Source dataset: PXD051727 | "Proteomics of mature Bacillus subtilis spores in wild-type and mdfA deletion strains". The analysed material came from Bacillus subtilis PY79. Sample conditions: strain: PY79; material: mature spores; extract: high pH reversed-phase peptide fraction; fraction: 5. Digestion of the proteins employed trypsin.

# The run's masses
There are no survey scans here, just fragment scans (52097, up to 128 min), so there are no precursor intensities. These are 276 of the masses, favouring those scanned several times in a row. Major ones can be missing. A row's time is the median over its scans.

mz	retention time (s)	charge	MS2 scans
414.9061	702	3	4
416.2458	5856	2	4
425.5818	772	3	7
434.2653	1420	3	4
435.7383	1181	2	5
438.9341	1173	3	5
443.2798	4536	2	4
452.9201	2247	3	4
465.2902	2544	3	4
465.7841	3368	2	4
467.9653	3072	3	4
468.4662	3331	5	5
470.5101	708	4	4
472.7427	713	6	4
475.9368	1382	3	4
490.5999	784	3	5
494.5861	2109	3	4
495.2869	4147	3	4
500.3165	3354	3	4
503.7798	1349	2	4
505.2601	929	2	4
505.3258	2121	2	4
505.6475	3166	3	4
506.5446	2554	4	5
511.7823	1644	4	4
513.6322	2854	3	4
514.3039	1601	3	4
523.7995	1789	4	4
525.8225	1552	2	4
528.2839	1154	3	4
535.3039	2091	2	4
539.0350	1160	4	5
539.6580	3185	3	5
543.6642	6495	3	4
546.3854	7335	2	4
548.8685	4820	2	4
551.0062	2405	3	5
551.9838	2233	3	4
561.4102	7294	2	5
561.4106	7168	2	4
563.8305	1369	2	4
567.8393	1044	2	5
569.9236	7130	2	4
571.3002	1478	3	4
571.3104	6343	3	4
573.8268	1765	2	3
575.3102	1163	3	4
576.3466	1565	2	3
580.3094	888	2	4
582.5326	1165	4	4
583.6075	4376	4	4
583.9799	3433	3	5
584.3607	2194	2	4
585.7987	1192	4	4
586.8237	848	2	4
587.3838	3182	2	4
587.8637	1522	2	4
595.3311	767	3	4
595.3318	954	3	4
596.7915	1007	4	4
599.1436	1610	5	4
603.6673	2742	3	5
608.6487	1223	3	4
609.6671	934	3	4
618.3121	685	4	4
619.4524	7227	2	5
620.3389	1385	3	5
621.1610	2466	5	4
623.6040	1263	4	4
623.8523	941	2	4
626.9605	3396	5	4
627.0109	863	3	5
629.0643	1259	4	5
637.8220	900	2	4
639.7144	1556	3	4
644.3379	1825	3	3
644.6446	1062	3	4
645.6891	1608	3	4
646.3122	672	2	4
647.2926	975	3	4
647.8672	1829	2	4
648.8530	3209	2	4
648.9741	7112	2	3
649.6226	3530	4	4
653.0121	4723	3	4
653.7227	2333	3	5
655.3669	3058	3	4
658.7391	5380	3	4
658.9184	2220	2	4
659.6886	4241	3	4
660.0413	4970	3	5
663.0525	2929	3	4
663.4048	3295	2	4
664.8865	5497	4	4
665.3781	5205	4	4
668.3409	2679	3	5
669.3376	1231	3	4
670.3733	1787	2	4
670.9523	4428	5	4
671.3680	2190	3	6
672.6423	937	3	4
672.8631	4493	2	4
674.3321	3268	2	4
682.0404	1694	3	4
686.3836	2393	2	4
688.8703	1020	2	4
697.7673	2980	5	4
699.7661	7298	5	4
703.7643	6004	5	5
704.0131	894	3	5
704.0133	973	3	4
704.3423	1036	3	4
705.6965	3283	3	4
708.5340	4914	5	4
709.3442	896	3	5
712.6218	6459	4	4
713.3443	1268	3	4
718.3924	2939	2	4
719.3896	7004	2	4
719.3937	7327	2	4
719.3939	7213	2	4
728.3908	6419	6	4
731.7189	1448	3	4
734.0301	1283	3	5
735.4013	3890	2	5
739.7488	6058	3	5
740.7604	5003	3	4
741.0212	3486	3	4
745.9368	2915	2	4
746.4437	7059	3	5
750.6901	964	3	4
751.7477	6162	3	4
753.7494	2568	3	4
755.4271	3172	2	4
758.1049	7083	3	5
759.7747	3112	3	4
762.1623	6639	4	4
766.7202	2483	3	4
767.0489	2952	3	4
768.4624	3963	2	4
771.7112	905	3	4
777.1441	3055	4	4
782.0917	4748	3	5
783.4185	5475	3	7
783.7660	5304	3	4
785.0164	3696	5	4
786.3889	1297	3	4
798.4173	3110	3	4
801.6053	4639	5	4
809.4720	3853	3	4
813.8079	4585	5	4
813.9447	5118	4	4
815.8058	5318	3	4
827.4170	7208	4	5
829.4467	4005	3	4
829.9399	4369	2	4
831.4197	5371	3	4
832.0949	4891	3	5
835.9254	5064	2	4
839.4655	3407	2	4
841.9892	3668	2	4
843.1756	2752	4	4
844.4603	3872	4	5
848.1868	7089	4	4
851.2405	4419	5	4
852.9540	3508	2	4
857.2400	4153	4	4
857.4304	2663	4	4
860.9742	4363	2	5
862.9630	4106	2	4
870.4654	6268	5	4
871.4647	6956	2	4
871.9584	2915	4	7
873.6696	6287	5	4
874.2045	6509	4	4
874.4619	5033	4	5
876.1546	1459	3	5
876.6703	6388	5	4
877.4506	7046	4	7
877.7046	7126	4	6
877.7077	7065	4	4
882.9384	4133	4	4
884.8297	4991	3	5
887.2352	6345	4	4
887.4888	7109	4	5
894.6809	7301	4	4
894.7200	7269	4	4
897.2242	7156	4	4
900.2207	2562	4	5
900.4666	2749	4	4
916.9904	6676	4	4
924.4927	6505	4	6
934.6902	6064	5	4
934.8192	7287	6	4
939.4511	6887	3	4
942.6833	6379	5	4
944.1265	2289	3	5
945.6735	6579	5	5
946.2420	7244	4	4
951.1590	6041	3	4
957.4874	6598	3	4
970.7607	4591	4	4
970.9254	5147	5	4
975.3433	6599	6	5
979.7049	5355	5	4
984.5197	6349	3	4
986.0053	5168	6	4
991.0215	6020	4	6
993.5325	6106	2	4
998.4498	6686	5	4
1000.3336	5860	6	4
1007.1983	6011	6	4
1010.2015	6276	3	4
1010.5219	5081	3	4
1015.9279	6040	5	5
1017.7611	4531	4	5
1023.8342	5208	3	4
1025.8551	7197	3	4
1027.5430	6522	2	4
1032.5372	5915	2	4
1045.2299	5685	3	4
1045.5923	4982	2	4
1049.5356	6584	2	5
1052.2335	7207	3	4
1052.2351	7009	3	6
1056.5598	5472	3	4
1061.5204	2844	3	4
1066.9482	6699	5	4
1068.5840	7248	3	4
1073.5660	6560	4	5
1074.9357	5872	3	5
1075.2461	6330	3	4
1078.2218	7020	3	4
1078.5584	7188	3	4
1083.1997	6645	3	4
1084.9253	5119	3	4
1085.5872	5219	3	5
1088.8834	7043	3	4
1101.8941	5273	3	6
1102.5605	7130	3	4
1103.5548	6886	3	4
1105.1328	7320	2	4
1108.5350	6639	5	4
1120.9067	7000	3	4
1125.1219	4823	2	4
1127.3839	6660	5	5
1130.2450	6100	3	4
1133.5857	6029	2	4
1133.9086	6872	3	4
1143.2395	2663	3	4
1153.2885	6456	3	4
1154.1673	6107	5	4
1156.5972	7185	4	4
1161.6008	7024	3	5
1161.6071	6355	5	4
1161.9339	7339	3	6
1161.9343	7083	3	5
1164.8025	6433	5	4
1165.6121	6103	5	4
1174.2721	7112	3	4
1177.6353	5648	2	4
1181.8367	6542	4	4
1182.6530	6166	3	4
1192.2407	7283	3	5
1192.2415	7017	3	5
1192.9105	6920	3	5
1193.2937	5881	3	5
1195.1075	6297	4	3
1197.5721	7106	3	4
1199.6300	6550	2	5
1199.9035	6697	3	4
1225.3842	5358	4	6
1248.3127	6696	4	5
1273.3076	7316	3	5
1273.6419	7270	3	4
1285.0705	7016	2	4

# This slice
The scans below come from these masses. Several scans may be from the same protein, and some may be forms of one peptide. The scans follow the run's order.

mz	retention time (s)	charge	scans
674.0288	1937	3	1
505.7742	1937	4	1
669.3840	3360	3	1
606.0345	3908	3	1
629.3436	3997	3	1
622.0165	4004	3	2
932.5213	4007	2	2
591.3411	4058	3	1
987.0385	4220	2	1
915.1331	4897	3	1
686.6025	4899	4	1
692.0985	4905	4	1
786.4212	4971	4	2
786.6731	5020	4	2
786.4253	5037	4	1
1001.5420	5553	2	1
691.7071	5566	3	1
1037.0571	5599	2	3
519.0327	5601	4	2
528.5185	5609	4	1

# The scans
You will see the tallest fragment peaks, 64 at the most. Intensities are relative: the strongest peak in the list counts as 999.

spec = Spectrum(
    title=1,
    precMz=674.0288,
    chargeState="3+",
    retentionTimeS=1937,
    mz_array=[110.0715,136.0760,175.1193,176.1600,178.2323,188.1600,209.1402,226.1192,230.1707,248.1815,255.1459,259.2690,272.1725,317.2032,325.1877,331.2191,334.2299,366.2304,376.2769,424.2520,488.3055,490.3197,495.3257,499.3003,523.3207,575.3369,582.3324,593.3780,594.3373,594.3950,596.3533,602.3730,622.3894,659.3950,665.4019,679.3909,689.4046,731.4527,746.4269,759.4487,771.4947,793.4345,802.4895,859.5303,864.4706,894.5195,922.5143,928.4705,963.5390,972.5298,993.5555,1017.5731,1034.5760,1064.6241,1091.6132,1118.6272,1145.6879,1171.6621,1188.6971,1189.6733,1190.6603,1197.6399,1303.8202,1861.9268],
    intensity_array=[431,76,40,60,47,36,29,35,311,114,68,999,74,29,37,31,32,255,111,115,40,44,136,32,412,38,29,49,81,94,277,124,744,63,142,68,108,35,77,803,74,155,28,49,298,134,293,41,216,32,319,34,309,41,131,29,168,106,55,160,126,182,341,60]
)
Annotation: 175.12: y1, 272.17: y2, 499.30: y5, 596.35: y6, 928.47: y9, 424.25: b2, 523.32: b3, 622.39: b4, 759.45: b5, 922.51: b6, 993.56: b7, 582.33: b9^2+, 255.15: y2-NH3, 679.39: y7-CH4SO, 793.43: y8-CH4SO, 864.47: y9-CH4SO, 963.54: y10-CH4SO, 1034.58: y11-CH4SO, 1197.64: y12-CH4SO, 495.33: a3, 594.40: a4, 731.45: a5, 894.52: a6, 226.12: internal PGA, 325.19: internal PGAV, 110.07: immonium H, 136.08: immonium Y, 230.17: cleaved tag
Hits:
- (tmt)-HGVVHYAVANM(ox)PGAVPR (confidence 0.99)

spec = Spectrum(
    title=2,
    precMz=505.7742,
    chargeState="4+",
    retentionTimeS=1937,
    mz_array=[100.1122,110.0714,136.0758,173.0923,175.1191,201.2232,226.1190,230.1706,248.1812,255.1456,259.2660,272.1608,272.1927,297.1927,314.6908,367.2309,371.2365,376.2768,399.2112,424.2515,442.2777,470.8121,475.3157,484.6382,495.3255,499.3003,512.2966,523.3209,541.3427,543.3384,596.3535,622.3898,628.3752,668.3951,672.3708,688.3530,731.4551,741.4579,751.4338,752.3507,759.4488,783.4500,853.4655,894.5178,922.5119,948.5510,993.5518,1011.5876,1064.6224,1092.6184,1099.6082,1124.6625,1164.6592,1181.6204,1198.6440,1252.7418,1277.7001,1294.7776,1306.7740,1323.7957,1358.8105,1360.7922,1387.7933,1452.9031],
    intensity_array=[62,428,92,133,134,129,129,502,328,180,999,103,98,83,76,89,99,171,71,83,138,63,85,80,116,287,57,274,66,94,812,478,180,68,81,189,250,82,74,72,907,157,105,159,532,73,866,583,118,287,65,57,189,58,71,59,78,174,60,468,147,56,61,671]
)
Same neutral mass as scan 1, at another charge and at about the same time. Shared peaks include scan 1's b3, b4, b5, b6, b7, y1, y5 and y6.
Annotation: 175.12: y1, 442.28: y4, 499.30: y5, 596.35: y6, 367.23: b1, 424.25: b2, 523.32: b3, 622.39: b4, 759.45: b5, 922.51: b6, 993.55: b7, 1092.62: b8, 1277.70: b10, 255.15: y2-NH3, 495.33: a3, 731.46: a5, 894.52: a6, 1064.62: a8, 226.12: internal PGA, 110.07: immonium H, 136.08: immonium Y, 230.17: cleaved tag
Hits:
- (tmt)-HGVVHYAVANM(ox)PGAVPR (confidence 0.99)

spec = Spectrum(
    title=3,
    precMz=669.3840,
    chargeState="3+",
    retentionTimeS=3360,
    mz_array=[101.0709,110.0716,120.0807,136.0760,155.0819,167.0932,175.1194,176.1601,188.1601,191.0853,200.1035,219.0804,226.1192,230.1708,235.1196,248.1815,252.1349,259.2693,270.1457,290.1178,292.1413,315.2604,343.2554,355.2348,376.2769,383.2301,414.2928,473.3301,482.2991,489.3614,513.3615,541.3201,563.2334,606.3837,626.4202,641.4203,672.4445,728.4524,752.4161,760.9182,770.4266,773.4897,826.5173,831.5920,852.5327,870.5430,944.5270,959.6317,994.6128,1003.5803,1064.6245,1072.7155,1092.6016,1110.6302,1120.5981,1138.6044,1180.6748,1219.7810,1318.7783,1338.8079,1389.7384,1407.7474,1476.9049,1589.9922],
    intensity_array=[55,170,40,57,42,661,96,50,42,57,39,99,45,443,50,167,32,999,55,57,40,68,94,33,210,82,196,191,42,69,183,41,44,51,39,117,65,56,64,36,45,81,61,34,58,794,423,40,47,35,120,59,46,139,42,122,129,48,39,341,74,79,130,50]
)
Annotation: 376.28: y1, 473.33: y2, 959.63: y4, 1072.72: y5, 1219.78: y6, 219.08: b2, 290.12: b3, 155.08: b2-CH4SO, 226.12: b3-CH4SO, 191.09: a2, 1003.58: parent^2+, 101.07: immonium Q, 120.08: immonium F, 230.17: cleaved tag
Hits:
- M(ox)AAQIGAQFLEK(tmt)PK(tmt) (confidence 0.75)

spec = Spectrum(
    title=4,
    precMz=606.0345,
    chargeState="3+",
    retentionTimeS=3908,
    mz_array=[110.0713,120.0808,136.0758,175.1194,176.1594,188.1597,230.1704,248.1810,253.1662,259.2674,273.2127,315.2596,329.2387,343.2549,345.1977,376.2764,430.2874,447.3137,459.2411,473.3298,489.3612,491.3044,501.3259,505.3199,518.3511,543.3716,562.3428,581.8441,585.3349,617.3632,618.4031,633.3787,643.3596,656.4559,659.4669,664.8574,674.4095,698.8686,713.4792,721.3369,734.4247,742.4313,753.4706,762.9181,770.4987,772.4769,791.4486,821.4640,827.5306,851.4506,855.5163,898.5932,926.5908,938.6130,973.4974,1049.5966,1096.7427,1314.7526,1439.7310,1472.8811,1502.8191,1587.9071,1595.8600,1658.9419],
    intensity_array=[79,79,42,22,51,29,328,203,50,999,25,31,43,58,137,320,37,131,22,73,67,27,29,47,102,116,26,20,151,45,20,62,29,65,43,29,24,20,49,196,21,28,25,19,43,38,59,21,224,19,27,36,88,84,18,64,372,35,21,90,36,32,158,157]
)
Annotation: 376.28: y1, 447.31: y2, 518.35: y3, 633.38: y4, 734.42: y5, 791.45: y6, 329.24: b1, 430.29: b2, 543.37: b3, 656.46: b4, 713.48: b5, 770.50: b6, 926.59: b8, 501.33: y3-NH3, 898.59: a8, 230.17: cleaved tag
Hits:
- (tmt)-VTIIGGGVVGTN(deam)AAK(tmt) (confidence 0.99)

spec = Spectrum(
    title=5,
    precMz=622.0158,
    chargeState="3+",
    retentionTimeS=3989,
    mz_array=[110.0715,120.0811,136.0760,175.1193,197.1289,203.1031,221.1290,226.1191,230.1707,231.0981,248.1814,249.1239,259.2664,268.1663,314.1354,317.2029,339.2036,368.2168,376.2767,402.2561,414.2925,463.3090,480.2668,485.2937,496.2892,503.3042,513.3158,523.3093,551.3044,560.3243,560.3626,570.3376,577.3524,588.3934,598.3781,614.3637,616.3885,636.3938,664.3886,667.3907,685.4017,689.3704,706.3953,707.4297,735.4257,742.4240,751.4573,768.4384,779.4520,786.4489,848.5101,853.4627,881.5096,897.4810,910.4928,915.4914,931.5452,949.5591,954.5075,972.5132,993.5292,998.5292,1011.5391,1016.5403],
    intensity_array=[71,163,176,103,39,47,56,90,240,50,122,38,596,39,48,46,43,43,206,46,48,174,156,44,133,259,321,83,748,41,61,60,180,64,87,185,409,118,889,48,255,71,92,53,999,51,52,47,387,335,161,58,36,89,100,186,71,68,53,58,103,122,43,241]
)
Annotation: 175.12: y1, 513.32: y4, 614.36: y5, 685.40: y6, 786.45: y7, 915.49: y8, 1016.54: y9, 317.20: b1, 480.27: b2, 551.30: b3, 664.39: b4, 735.43: b5, 848.51: b6, 949.56: b7, 496.29: y4-NH3, 667.39: y6-H2O, 768.44: y7-H2O, 897.48: y8-H2O, 998.53: y9-H2O, 931.55: b7-H2O, 523.31: a3, 636.39: a4, 707.43: a5, 203.10: internal TE-CO, 226.12: internal PQ, 231.10: internal TE, 339.20: internal PQL, 136.08: immonium Y, 230.17: cleaved tag
Hits:
- (tmt)-SYAIAITETATPQLR (confidence 0.99)

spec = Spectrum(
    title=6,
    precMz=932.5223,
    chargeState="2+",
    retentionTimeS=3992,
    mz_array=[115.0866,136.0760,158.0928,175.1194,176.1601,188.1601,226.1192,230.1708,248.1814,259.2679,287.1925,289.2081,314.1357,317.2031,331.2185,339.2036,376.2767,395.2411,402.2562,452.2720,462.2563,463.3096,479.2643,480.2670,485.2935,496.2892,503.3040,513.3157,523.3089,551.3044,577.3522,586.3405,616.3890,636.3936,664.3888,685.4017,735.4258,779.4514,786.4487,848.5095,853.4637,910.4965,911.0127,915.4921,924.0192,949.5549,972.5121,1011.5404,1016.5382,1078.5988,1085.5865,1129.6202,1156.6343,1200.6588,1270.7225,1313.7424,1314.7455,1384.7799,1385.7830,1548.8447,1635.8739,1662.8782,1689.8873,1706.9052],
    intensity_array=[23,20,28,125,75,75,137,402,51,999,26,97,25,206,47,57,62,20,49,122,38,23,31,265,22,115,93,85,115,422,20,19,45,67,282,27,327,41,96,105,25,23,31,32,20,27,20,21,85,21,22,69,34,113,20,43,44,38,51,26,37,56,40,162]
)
The same neutral mass as scan 5, at another charge and at about the same time. The peaks in common include scan 5's b6, b7, y1, y4, y6, y7, y8 and y9.
Annotation: 175.12: y1, 513.32: y4, 685.40: y6, 786.45: y7, 915.49: y8, 1016.54: y9, 1129.62: y10, 1200.66: y11, 1313.74: y12, 1384.78: y13, 317.20: b1, 480.27: b2, 551.30: b3, 664.39: b4, 735.43: b5, 848.51: b6, 949.55: b7, 1078.60: b8, 158.09: y1-NH3, 496.29: y4-NH3, 462.26: b2-H2O, 289.21: a1, 452.27: a2, 523.31: a3, 636.39: a4, 924.02: parent-NH3^2+, 226.12: internal PQ, 339.20: internal PQL, 136.08: immonium Y, 230.17: cleaved tag, 1314.75: y12 iso1, 1385.78: y13 iso1
Hits:
- (tmt)-SYAIAITETATPQLR (confidence 0.99)

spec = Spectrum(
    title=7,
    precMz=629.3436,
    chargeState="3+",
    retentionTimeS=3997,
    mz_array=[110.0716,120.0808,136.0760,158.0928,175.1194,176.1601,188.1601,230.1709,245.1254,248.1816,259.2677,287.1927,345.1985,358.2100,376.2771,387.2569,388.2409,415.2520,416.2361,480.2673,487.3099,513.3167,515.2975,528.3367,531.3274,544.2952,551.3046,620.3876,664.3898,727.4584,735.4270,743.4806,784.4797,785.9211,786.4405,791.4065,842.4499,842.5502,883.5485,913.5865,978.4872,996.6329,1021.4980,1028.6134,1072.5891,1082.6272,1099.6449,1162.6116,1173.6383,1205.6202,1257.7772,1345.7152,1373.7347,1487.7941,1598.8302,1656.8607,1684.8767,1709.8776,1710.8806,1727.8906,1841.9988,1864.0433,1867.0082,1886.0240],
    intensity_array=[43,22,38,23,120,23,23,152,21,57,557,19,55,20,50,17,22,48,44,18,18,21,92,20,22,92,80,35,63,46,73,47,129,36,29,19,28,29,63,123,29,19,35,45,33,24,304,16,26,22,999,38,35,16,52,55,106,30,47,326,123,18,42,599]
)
Annotation: 175.12: y1, 513.32: y4, 480.27: b2, 551.30: b3, 664.39: b4, 735.43: b5, 1598.83: b13, 158.09: y1-NH3, 1021.50: y9-NH3, 1205.62: y11-NH3, 1886.02: parent, 136.08: immonium Y, 230.17: cleaved tag
Hits:
- (tmt)-SYAIAITETATPQLR and a sodium ion in place of a proton (+21.982 Da), position not fixed by the fragments (confidence 0.40)

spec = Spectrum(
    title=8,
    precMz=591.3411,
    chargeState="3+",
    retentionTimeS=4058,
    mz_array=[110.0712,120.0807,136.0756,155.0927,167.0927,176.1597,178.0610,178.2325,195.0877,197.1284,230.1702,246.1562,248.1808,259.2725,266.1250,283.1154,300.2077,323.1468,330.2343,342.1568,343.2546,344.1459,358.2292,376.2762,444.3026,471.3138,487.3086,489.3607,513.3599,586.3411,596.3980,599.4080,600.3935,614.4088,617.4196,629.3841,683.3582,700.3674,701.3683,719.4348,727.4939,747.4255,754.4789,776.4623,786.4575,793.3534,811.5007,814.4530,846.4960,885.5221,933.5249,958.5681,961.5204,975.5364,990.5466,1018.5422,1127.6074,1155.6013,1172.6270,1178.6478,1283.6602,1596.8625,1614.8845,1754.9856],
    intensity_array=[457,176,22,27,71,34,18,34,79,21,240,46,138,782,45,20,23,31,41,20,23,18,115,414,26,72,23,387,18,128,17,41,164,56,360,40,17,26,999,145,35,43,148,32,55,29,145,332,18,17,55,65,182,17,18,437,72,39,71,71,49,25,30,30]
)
Annotation: 376.28: y1, 489.36: y2, 617.42: y3, 754.48: y4, 811.50: y5, 958.57: y6, 358.23: b1, 471.31: b2, 586.34: b3, 701.37: b4, 814.45: b5, 961.52: b6, 1018.54: b7, 1155.60: b8, 1283.66: b9, 599.41: y3-H2O, 600.39: y3-NH3, 683.36: b4-H2O, 330.23: a1, 786.46: a5, 933.52: a6, 990.55: a7, 1127.61: a8, 167.09: internal GH-CO, 195.09: internal GH, 266.13: internal HQ, 323.15: internal GHQ, 342.16: internal FGH, 344.15: internal LDD, 110.07: immonium H, 120.08: immonium F, 230.17: cleaved tag
Hits:
- (tmt)-QLDDIFGHQIK(tmt) (confidence 0.99)
Probable co-eluting peptide: (tmt)-LSGPYVEFGAM(ox)K(tmt), charge 3, m/z 591.66; its peaks: 487.31: b3, 747.43: b5, 846.50: b6, 975.54: b7

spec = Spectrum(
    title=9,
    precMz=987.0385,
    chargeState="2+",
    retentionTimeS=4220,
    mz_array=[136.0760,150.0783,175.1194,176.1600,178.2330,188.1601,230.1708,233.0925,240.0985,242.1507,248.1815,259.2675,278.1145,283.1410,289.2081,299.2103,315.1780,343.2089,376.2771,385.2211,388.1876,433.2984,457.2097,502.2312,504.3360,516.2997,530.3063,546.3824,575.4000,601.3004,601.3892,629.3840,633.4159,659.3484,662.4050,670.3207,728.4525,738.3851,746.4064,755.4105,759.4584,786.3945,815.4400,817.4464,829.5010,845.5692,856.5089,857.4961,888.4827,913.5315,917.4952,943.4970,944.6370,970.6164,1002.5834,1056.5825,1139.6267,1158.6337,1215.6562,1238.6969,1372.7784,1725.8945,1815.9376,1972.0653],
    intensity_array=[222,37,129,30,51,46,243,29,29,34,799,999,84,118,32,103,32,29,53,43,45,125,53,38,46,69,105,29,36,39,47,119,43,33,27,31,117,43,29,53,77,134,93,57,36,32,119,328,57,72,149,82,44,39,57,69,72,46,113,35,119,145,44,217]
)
Annotation: 175.12: y1, 530.31: y4, 659.35: y5, 815.44: y7, 943.50: y8, 1056.58: y9, 917.50: b6, 1158.63: b8, 1215.66: b9, 385.22: y3-NH3, 136.08: immonium Y, 230.17: cleaved tag
Hits:
- (tmt)-QLYN(-nh3)VSIQGVEQNLR (confidence 0.35)
- (tmt)-Q(-nh3)LYNVSIQGVEQNLR (confidence 0.35)
The site of the modification is ambiguous.

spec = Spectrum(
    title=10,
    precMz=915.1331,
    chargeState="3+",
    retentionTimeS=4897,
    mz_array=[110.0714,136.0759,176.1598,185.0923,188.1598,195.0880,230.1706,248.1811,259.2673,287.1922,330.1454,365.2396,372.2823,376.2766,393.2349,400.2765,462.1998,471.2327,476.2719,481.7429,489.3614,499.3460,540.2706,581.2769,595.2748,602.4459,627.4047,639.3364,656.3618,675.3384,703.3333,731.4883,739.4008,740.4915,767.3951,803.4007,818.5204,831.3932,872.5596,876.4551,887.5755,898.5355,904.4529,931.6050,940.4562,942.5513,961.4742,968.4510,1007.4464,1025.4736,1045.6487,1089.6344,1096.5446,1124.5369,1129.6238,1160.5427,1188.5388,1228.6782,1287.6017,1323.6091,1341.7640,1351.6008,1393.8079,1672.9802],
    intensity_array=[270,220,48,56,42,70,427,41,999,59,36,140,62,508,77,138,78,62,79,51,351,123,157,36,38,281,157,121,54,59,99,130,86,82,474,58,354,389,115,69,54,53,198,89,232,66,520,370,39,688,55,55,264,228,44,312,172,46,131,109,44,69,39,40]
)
Annotation: 376.28: y1, 489.36: y2, 602.45: y3, 731.49: y4, 818.52: y5, 931.61: y6, 1045.65: y7, 393.23: b1, 540.27: b2, 703.33: b3, 831.39: b4, 968.45: b5, 1025.47: b6, 1188.54: b7, 1351.60: b8, 476.27: b2-CH4SO, 639.34: b3-CH4SO, 767.40: b4-CH4SO, 904.45: b5-CH4SO, 961.47: b6-CH4SO, 1124.54: b7-CH4SO, 1287.60: b8-CH4SO, 365.24: a1, 675.34: a3, 803.40: a4, 940.46: a5, 1160.54: a7, 1323.61: a8, 185.09: internal PS, 195.09: internal HG, 462.20: internal PSYN, 110.07: immonium H, 136.08: immonium Y, 230.17: cleaved tag
Hits:
- (tmt)-YM(ox)YQHGYYPSYNLSELLK(tmt) (confidence 0.99)

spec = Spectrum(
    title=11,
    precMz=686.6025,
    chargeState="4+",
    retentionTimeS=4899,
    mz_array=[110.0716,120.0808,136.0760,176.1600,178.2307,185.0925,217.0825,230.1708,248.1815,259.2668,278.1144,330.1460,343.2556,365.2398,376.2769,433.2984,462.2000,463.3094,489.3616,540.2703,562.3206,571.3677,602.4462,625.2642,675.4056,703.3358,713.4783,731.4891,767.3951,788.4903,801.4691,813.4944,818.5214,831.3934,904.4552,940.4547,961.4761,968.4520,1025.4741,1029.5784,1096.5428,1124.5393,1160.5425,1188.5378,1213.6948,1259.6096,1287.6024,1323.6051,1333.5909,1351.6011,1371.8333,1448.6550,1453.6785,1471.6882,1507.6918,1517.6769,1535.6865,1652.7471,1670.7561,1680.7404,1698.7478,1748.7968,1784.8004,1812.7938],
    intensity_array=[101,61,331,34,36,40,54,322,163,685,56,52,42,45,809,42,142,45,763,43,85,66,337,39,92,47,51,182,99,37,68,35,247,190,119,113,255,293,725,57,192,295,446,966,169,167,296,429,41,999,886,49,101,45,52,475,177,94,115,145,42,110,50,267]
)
The same neutral mass as scan 10, in a different charge state and at about the same time. The peaks in common include that scan's b6, b7, b8, y1, y2, y3, y4 and y5.
Annotation: 376.28: y1, 489.36: y2, 602.45: y3, 731.49: y4, 818.52: y5, 540.27: b2, 703.34: b3, 831.39: b4, 968.45: b5, 1025.47: b6, 1188.54: b7, 1351.60: b8, 1448.66: b9, 1535.69: b10, 1698.75: b11, 1812.79: b12, 713.48: y4-H2O, 767.40: b4-CH4SO, 904.46: b5-CH4SO, 961.48: b6-CH4SO, 1124.54: b7-CH4SO, 1287.60: b8-CH4SO, 1333.59: b8-H2O, 1471.69: b10-CH4SO, 1517.68: b10-H2O, 1680.74: b11-H2O, 1748.80: b12-CH4SO, 365.24: a1, 940.45: a5, 1160.54: a7, 1323.61: a8, 1507.69: a10, 1670.76: a11, 1784.80: a12, 185.09: internal PS, 217.08: internal SE, 278.11: internal YN, 462.20: internal PSYN, 110.07: immonium H, 136.08: immonium Y, 230.17: cleaved tag
Hits:
- (tmt)-YM(ox)YQHGYYPSYNLSELLK(tmt) (confidence 0.99)

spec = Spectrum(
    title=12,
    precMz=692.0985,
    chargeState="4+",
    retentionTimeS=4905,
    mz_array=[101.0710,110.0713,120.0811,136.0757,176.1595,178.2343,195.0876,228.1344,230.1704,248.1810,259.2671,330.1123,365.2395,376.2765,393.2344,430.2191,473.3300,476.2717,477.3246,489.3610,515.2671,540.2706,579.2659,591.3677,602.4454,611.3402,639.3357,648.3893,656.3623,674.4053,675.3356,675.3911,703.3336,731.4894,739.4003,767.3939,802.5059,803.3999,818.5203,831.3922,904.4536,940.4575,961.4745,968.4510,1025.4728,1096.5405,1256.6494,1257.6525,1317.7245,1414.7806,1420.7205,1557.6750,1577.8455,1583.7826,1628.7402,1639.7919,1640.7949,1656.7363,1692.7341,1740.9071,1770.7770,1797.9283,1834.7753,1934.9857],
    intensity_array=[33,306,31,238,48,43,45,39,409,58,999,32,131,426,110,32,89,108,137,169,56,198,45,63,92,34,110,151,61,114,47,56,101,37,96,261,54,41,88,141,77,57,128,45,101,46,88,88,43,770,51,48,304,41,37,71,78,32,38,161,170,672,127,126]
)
Annotation: nothing assigned
Hits: none found

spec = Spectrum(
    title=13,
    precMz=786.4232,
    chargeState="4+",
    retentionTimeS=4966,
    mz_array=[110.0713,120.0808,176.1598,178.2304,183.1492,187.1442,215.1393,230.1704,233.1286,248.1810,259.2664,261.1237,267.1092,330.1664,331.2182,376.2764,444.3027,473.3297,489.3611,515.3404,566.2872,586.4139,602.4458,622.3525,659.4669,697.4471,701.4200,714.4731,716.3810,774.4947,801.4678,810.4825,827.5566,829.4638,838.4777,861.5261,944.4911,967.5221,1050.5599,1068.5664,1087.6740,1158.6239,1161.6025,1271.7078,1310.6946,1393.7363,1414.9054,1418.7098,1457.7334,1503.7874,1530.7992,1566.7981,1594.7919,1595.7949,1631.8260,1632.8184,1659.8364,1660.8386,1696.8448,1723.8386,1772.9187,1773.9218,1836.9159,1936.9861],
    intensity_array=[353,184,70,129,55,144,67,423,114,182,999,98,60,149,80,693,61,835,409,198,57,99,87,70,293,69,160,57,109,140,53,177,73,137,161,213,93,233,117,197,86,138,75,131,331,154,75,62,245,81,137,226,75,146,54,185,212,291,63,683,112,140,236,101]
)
Annotation: 376.28: y1, 489.36: y2, 602.45: y3, 659.47: y4, 774.49: y5, 861.53: y6, 331.22: b1, 444.30: b2, 515.34: b3, 701.42: b4, 838.48: b5, 967.52: b6, 1068.57: b7, 1310.69: b9, 1457.73: b10, 1594.79: b11, 1723.84: b12, 1836.92: b13, 1050.56: b7-H2O, 1393.74: b10-CH4SO, 1530.80: b11-CH4SO, 1659.84: b12-CH4SO, 1772.92: b13-CH4SO, 810.48: a5, 1566.80: a11, 187.14: internal TL-CO, 215.14: internal TL, 267.11: internal HE, 110.07: immonium H, 120.08: immonium F, 230.17: cleaved tag, 1660.84: b12-CH4SO iso1, 1773.92: b13-CH4SO iso1
Hits:
- (tmt)-TLAWHETLEM(ox)HELVAFQSN(deam)GLIK(tmt) (confidence 0.90)

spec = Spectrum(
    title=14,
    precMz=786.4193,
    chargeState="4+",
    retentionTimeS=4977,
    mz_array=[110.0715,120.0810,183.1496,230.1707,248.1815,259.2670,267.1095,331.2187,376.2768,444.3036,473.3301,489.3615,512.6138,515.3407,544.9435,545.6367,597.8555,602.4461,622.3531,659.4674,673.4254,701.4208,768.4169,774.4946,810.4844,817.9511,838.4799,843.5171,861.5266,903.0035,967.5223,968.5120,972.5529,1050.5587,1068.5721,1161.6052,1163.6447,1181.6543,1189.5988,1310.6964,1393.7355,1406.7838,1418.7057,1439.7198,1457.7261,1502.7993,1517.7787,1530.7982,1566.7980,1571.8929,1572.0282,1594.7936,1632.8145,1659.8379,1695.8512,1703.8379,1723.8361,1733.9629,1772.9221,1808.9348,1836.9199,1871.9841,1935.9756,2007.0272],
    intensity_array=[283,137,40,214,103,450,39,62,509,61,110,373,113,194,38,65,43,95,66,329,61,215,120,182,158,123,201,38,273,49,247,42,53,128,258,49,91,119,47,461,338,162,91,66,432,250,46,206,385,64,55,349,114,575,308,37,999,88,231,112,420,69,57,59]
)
The same precursor as scan 13 and at about the same time. The peaks in common include that scan's b12, b13, y1, y2, y3, y4, y5 and y6.
Annotation: 376.28: y1, 489.36: y2, 602.45: y3, 659.47: y4, 774.49: y5, 861.53: y6, 331.22: b1, 444.30: b2, 515.34: b3, 701.42: b4, 838.48: b5, 967.52: b6, 1068.57: b7, 1181.65: b8, 1310.70: b9, 1457.73: b10, 1594.79: b11, 1723.84: b12, 1836.92: b13, 1935.98: b14, 2007.03: b15, 843.52: y6-H2O, 972.55: y7-NH3, 1050.56: b7-H2O, 1163.64: b8-H2O, 1393.74: b10-CH4SO, 1439.72: b10-H2O, 1530.80: b11-CH4SO, 1659.84: b12-CH4SO, 1772.92: b13-CH4SO, 1871.98: b14-CH4SO, 673.43: a4, 810.48: a5, 1566.80: a11, 1695.85: a12, 1808.93: a13, 267.11: internal HE, 110.07: immonium H, 120.08: immonium F, 230.17: cleaved tag
Hits:
- (tmt)-TLAWHETLEM(ox)HELVAFQSN(deam)GLIK(tmt) (confidence 0.99)

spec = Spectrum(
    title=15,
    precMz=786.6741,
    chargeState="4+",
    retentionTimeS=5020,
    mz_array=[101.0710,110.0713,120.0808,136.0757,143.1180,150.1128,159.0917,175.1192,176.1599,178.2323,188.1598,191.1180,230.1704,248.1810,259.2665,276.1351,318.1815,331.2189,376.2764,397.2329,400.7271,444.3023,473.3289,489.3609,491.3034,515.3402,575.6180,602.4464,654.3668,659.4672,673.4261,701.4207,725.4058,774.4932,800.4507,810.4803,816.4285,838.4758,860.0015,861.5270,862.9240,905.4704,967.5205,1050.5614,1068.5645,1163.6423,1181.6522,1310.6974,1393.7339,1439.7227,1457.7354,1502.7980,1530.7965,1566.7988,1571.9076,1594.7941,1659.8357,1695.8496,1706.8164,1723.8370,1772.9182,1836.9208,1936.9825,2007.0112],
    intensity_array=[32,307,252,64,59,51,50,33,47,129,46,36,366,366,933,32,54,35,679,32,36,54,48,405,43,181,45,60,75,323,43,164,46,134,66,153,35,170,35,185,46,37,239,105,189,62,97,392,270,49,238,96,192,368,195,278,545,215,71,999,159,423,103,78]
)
Annotation: 376.28: y1, 489.36: y2, 602.45: y3, 659.47: y4, 774.49: y5, 861.53: y6, 331.22: b1, 444.30: b2, 515.34: b3, 701.42: b4, 838.48: b5, 967.52: b6, 1068.56: b7, 1181.65: b8, 1310.70: b9, 1457.74: b10, 1594.79: b11, 1723.84: b12, 1836.92: b13, 2007.01: b15, 1050.56: b7-H2O, 1163.64: b8-H2O, 1393.73: b10-CH4SO, 1439.72: b10-H2O, 1530.80: b11-CH4SO, 1659.84: b12-CH4SO, 1772.92: b13-CH4SO, 673.43: a4, 810.48: a5, 1566.80: a11, 1695.85: a12, 276.14: internal FQ, 318.18: internal VAF, 101.07: immonium Q, 110.07: immonium H, 120.08: immonium F, 159.09: immonium W, 230.17: cleaved tag
Hits:
- (tmt)-TLAWHETLEM(ox)HELVAFQSN(deam)GLIK(tmt) as its M+1 isotope (confidence 0.90)

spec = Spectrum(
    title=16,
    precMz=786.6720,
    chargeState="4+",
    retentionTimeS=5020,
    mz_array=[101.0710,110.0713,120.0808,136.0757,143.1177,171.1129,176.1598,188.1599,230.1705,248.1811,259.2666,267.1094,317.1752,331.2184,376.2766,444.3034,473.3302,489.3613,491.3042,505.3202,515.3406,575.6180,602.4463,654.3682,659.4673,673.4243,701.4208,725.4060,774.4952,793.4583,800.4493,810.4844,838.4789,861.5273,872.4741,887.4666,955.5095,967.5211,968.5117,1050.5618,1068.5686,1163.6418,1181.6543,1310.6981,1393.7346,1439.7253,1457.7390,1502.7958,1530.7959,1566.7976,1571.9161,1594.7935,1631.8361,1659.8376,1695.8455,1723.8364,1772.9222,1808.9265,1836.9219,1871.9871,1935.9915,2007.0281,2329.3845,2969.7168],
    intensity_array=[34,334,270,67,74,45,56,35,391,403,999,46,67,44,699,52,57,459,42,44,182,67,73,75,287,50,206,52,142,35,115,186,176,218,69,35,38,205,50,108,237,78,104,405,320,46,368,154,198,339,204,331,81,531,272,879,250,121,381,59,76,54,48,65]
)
Annotation: 376.28: y1, 489.36: y2, 602.45: y3, 659.47: y4, 774.50: y5, 861.53: y6, 331.22: b1, 444.30: b2, 515.34: b3, 701.42: b4, 838.48: b5, 967.52: b6, 1068.57: b7, 1181.65: b8, 1310.70: b9, 1457.74: b10, 1594.79: b11, 1723.84: b12, 1836.92: b13, 1935.99: b14, 2007.03: b15, 1050.56: b7-H2O, 1163.64: b8-H2O, 1393.73: b10-CH4SO, 1439.73: b10-H2O, 1530.80: b11-CH4SO, 1659.84: b12-CH4SO, 1772.92: b13-CH4SO, 1871.99: b14-CH4SO, 673.42: a4, 810.48: a5, 1566.80: a11, 1695.85: a12, 1808.93: a13, 143.12: internal VA-CO, 171.11: internal VA, 267.11: internal HE, 101.07: immonium Q, 110.07: immonium H, 120.08: immonium F, 230.17: cleaved tag
Hits:
- (tmt)-TLAWHETLEM(ox)HELVAFQSN(deam)GLIK(tmt) as its M+1 isotope (confidence 0.90)

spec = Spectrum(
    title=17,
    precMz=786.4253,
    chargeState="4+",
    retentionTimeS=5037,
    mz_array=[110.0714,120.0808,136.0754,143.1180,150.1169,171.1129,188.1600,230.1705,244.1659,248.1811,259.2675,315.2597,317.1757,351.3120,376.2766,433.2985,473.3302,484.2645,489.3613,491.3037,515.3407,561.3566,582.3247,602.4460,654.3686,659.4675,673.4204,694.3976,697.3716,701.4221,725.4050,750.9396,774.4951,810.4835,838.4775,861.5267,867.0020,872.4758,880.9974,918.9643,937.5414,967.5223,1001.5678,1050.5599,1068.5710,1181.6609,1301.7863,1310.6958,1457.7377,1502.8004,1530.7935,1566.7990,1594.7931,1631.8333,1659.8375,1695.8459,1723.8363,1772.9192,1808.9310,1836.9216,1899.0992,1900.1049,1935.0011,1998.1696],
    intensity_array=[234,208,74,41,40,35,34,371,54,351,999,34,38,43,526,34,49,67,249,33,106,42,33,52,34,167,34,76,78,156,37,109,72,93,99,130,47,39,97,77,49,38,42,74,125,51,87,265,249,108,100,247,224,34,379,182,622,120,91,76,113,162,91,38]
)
Same precursor as scan 13. Recurring here: scan 13's b12, b13, y1, y2, y3, y4, y5 and y6.
Annotation: 376.28: y1, 489.36: y2, 602.45: y3, 659.47: y4, 774.50: y5, 861.53: y6, 515.34: b3, 701.42: b4, 838.48: b5, 967.52: b6, 484.26: b6^2+, 1068.57: b7, 1181.66: b8, 1310.70: b9, 1457.74: b10, 1594.79: b11, 1723.84: b12, 1836.92: b13, 918.96: b13^2+, 1050.56: b7-H2O, 582.32: b8-H2O^2+, 1530.79: b11-CH4SO, 1659.84: b12-CH4SO, 1772.92: b13-CH4SO, 810.48: a5, 1566.80: a11, 1695.85: a12, 1808.93: a13, 143.12: internal VA-CO, 171.11: internal VA, 110.07: immonium H, 120.08: immonium F, 230.17: cleaved tag
Hits:
- (tmt)-TLAWHETLEM(ox)HELVAFQSN(deam)GLIK(tmt) (confidence 0.99)

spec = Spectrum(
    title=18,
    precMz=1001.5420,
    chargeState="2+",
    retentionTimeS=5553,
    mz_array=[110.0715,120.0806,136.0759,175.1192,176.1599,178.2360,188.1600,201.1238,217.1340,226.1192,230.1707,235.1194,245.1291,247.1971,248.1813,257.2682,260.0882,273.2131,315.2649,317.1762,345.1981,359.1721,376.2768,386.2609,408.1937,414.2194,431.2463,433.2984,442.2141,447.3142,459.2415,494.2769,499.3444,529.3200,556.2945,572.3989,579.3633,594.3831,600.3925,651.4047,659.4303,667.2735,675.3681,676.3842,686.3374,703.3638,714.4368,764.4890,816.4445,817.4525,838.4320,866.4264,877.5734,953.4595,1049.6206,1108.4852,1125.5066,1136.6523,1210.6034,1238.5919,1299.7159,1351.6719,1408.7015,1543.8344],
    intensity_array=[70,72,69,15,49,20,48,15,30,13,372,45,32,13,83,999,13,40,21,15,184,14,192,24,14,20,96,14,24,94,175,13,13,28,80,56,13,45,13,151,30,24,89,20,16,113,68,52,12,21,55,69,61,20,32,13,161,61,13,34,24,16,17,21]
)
Annotation: 376.28: y1, 447.31: y2, 594.38: y3, 651.40: y4, 764.49: y5, 877.57: y6, 1049.62: y8, 1136.65: y9, 1299.72: y10, 1543.83: y12, 345.20: b1, 459.24: b2, 556.29: b3, 703.36: b4, 866.43: b5, 953.46: b6, 1125.51: b8, 1238.59: b9, 1351.67: b10, 1408.70: b11, 442.21: b2-NH3, 686.34: b4-NH3, 1108.49: b8-NH3, 431.25: a2, 675.37: a4, 838.43: a5, 1210.60: a9, 217.13: internal PF-CO, 245.13: internal PF, 260.09: internal SGD, 359.17: internal NPF, 408.19: internal PFY, 667.27: internal PFYSGD, 120.08: immonium F, 136.08: immonium Y, 230.17: cleaved tag
Hits:
- (tmt)-DNPFYSGDLLGFAK(tmt) (confidence 0.99)

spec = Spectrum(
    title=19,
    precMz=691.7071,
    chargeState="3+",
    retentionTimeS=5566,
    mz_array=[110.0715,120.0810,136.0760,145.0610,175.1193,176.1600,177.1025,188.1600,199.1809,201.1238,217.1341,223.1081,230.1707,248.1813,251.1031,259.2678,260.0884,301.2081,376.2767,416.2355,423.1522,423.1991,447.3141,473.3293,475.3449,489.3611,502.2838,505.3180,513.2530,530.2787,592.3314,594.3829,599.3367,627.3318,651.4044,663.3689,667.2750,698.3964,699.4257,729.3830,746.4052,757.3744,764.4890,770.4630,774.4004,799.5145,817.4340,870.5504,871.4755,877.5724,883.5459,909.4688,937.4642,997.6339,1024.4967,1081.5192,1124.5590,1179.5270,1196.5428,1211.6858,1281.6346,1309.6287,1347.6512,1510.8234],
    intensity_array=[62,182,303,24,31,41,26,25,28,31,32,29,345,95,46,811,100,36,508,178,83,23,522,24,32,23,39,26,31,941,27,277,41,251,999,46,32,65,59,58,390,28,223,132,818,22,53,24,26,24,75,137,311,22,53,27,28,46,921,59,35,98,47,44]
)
Against scan 18, this peptide measures about 71.03 Da heavier. Shared peaks include that scan's y1, y2, y3, y4, y5 and y6. Shifted by that mass: that scan's b1 to 416.24 (b2 here), b2 to 530.28 (b3 here), b3 to 627.33 (b4 here), b4 to 774.40 (b5 here), b5 to 937.46 (b6 here).
Annotation: 376.28: y1, 447.31: y2, 594.38: y3, 651.40: y4, 764.49: y5, 877.57: y6, 301.21: b1, 416.24: b2, 530.28: b3, 627.33: b4, 774.40: b5, 937.46: b6, 1024.50: b7, 1081.52: b8, 1196.54: b9, 1309.63: b10, 513.25: b3-NH3, 757.37: b5-NH3, 1179.53: b9-NH3, 502.28: a3, 599.34: a4, 746.41: a5, 909.47: a6, 1281.63: a10, 145.06: internal SG, 223.11: internal YS-CO, 251.10: internal YS, 260.09: internal SGD, 423.15: internal YSGD, 667.28: internal PFYSGD, 120.08: immonium F, 136.08: immonium Y, 230.17: cleaved tag
Hits:
- (tmt)-ADNPFYSGDLLGFAK(tmt) (confidence 0.99)

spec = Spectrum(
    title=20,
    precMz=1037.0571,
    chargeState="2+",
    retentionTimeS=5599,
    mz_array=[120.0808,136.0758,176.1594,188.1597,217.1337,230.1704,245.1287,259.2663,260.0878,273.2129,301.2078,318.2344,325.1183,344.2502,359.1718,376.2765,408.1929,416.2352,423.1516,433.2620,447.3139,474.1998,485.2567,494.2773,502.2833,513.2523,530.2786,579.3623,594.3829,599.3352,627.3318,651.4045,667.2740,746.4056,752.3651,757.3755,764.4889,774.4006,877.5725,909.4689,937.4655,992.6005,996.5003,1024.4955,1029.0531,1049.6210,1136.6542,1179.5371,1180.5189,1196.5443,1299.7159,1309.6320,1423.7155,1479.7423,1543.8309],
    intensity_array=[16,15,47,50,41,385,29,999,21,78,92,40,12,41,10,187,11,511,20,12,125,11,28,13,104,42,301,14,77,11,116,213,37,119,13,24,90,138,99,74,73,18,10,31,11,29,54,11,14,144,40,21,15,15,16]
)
Same neutral mass as scan 19, at another charge. The peaks in common include scan 19's b9, b10, y1, y2, y3, y4, y5 and y6.
Annotation: 376.28: y1, 447.31: y2, 594.38: y3, 651.40: y4, 764.49: y5, 877.57: y6, 992.60: y7, 1049.62: y8, 1136.65: y9, 1299.72: y10, 1543.83: y12, 301.21: b1, 416.24: b2, 530.28: b3, 627.33: b4, 774.40: b5, 937.47: b6, 1024.50: b7, 1196.54: b9, 1309.63: b10, 1479.74: b12, 513.25: b3-NH3, 757.38: b5-NH3, 273.21: a1, 502.28: a3, 599.34: a4, 746.41: a5, 909.47: a6, 996.50: a7, 217.13: internal PF-CO, 245.13: internal PF, 260.09: internal SGD, 359.17: internal NPF, 408.19: internal PFY, 423.15: internal YSGD, 474.20: internal DNPF, 667.27: internal PFYSGD, 120.08: immonium F, 136.08: immonium Y, 230.17: cleaved tag
Hits:
- (tmt)-ADNPFYSGDLLGFAK(tmt) (confidence 0.99)

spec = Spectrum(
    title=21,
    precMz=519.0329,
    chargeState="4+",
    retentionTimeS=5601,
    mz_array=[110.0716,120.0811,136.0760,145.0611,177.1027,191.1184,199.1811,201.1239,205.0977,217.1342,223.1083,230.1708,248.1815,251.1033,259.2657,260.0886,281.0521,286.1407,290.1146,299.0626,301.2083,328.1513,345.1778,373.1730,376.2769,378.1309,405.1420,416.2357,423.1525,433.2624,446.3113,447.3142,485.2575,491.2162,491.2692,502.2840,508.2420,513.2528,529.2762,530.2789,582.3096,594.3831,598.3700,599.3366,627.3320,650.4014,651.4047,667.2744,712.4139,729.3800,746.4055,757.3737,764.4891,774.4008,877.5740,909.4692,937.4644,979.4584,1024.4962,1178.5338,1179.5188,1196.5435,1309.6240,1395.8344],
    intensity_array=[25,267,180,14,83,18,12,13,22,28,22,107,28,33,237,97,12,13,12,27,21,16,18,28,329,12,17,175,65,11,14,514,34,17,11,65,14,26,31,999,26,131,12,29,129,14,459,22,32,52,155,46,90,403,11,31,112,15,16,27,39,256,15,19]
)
The same neutral mass as scan 20, in a different charge state and at about the same time. The peaks in common include scan 20's b9, b10, y1, y2, y3, y4, y5 and y6.
Annotation: 376.28: y1, 447.31: y2, 594.38: y3, 651.40: y4, 764.49: y5, 877.57: y6, 301.21: b1, 416.24: b2, 530.28: b3, 627.33: b4, 774.40: b5, 937.46: b6, 1024.50: b7, 1196.54: b9, 1309.62: b10, 513.25: b3-NH3, 757.37: b5-NH3, 1178.53: b9-H2O, 1179.52: b9-NH3, 502.28: a3, 599.34: a4, 746.41: a5, 909.47: a6, 145.06: internal SG, 177.10: internal GF-CO, 205.10: internal GF, 223.11: internal YS-CO, 251.10: internal YS, 260.09: internal SGD, 286.14: internal GDL, 373.17: internal SGDL, 423.15: internal YSGD, 667.27: internal PFYSGD, 120.08: immonium F, 136.08: immonium Y, 230.17: cleaved tag
Hits:
- (tmt)-ADNPFYSGDLLGFAK(tmt) (confidence 0.99)

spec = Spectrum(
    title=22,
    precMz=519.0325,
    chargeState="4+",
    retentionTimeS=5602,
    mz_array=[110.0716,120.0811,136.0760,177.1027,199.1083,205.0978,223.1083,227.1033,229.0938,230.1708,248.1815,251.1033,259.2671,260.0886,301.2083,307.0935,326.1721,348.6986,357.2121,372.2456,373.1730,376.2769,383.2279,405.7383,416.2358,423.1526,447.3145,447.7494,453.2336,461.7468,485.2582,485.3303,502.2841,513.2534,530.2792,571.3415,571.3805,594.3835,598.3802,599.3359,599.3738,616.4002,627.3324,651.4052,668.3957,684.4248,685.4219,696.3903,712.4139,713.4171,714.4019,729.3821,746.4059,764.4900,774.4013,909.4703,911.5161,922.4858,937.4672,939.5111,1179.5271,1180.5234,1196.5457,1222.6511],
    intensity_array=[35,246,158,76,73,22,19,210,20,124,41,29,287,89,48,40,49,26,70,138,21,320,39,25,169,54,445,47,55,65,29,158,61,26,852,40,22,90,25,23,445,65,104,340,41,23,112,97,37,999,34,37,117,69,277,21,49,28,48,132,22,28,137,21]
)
Same neutral mass as scan 20, in a different charge state and at about the same time. The peaks in common include scan 20's b5, b6, b9, y1, y2, y3, y4 and y5.
Annotation: 376.28: y1, 447.31: y2, 594.38: y3, 651.41: y4, 764.49: y5, 301.21: b1, 416.24: b2, 530.28: b3, 627.33: b4, 774.40: b5, 937.47: b6, 1196.55: b9, 513.25: b3-NH3, 1179.53: b9-NH3, 502.28: a3, 599.34: a4, 746.41: a5, 909.47: a6, 177.10: internal GF-CO, 205.10: internal GF, 223.11: internal YS-CO, 251.10: internal YS, 260.09: internal SGD, 373.17: internal SGDL, 423.15: internal YSGD, 120.08: immonium F, 136.08: immonium Y, 230.17: cleaved tag, 1180.52: b9-NH3 iso1
Hits:
- (tmt)-ADNPFYSGDLLGFAK(tmt) (confidence 0.99)

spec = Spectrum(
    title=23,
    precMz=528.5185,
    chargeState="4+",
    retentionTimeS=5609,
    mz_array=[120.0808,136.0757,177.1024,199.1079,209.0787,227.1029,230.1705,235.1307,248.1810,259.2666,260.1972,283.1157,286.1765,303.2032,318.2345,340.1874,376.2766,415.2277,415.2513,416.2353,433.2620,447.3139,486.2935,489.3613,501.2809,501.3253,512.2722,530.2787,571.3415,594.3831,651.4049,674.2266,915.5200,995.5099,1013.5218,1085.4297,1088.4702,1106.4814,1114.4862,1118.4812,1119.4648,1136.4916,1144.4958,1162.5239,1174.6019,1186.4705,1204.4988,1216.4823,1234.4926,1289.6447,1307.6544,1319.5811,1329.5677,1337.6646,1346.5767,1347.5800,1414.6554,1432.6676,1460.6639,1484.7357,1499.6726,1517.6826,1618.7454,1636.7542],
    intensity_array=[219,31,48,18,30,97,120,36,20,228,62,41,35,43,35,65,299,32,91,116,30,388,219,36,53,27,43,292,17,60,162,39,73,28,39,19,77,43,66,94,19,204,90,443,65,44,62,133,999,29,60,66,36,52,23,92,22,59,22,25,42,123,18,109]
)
Compared with scan 21, this peptide measures about 37.94 Da heavier. Recurring here: that scan's b2, b3, y1, y2, y3 and y4. Shifted by that mass: scan 21's b9 to 1234.49, b10 to 1347.58.
Annotation: 376.28: y1, 447.31: y2, 594.38: y3, 651.40: y4, 1174.60: y9, 1337.66: y10, 1484.74: y11, 416.24: b2, 530.28: b3, 1234.49: b9, 1347.58: b10, 1460.66: b11, 1517.68: b12, 1013.52: y7-NH3, 512.27: b3-H2O, 1216.48: b9-H2O, 1329.57: b10-H2O, 1499.67: b12-H2O, 1319.58: a10, 1432.67: a11, 120.08: immonium F, 136.08: immonium Y, 230.17: cleaved tag
Hits:
- (tmt)-ADNPFYSGDLLGFAK(tmt) plus a calcium ion in place of two protons (+37.947 Da), site not determined (confidence 0.90)

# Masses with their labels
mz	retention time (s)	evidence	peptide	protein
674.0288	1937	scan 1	(tmt)-HGVVHYAVANM(ox)PGAVPR	ald
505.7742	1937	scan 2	(tmt)-HGVVHYAVANM(ox)PGAVPR	ald
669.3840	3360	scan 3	M(ox)AAQIGAQFLEK(tmt)PK(tmt) (uncertain)	ald, if the peptide is right
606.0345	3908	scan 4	(tmt)-VTIIGGGVVGTN(deam)AAK(tmt)	ald
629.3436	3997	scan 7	(tmt)-SYAIAITETATPQLR, carrying a sodium ion in place of a proton (+21.982 Da) at an undetermined site (only a guess)	cotF, if the peptide is right
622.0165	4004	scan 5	(tmt)-SYAIAITETATPQLR	cotF
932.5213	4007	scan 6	(tmt)-SYAIAITETATPQLR	cotF
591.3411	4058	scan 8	(tmt)-QLDDIFGHQIK(tmt)	ald
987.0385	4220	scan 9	(tmt)-QLYN(-nh3)VSIQGVEQNLR (only a guess)	cotF, if the peptide is right
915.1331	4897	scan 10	(tmt)-YM(ox)YQHGYYPSYNLSELLK(tmt)	cotF
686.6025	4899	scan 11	(tmt)-YM(ox)YQHGYYPSYNLSELLK(tmt)	cotF
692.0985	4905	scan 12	no label	-
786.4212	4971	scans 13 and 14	(tmt)-TLAWHETLEM(ox)HELVAFQSN(deam)GLIK(tmt)	cotF
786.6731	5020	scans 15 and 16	(tmt)-TLAWHETLEM(ox)HELVAFQSN(deam)GLIK(tmt) as its M+1 isotope	cotF
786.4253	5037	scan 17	(tmt)-TLAWHETLEM(ox)HELVAFQSN(deam)GLIK(tmt)	cotF
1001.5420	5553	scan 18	(tmt)-DNPFYSGDLLGFAK(tmt)	cotF
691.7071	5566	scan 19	(tmt)-ADNPFYSGDLLGFAK(tmt)	cotF
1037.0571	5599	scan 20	(tmt)-ADNPFYSGDLLGFAK(tmt)	cotF
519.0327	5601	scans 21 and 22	(tmt)-ADNPFYSGDLLGFAK(tmt)	cotF
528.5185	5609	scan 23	(tmt)-ADNPFYSGDLLGFAK(tmt) with a calcium ion in place of two protons (+37.947 Da) (unlocalised)	cotF

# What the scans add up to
- Scans 1, 2, 4 and 8: 3 peptides of Alanine dehydrogenase (ald, Q08352). These scans cover residues 169-183, 204-214 and 290-306 of its 378 residues. Scan 3 may belong here too.
- Scans 5, 6, 10, 11, 13, 14, 15, 16, 17, 18, 19, 20, 21, 22 and 23: 5 peptides of Spore coat protein F (cotF, P23261). These scans cover residues 6-28, 77-91, 96-110 and 130-147 of its 160 residues. Scans 7 and 9 may belong here too.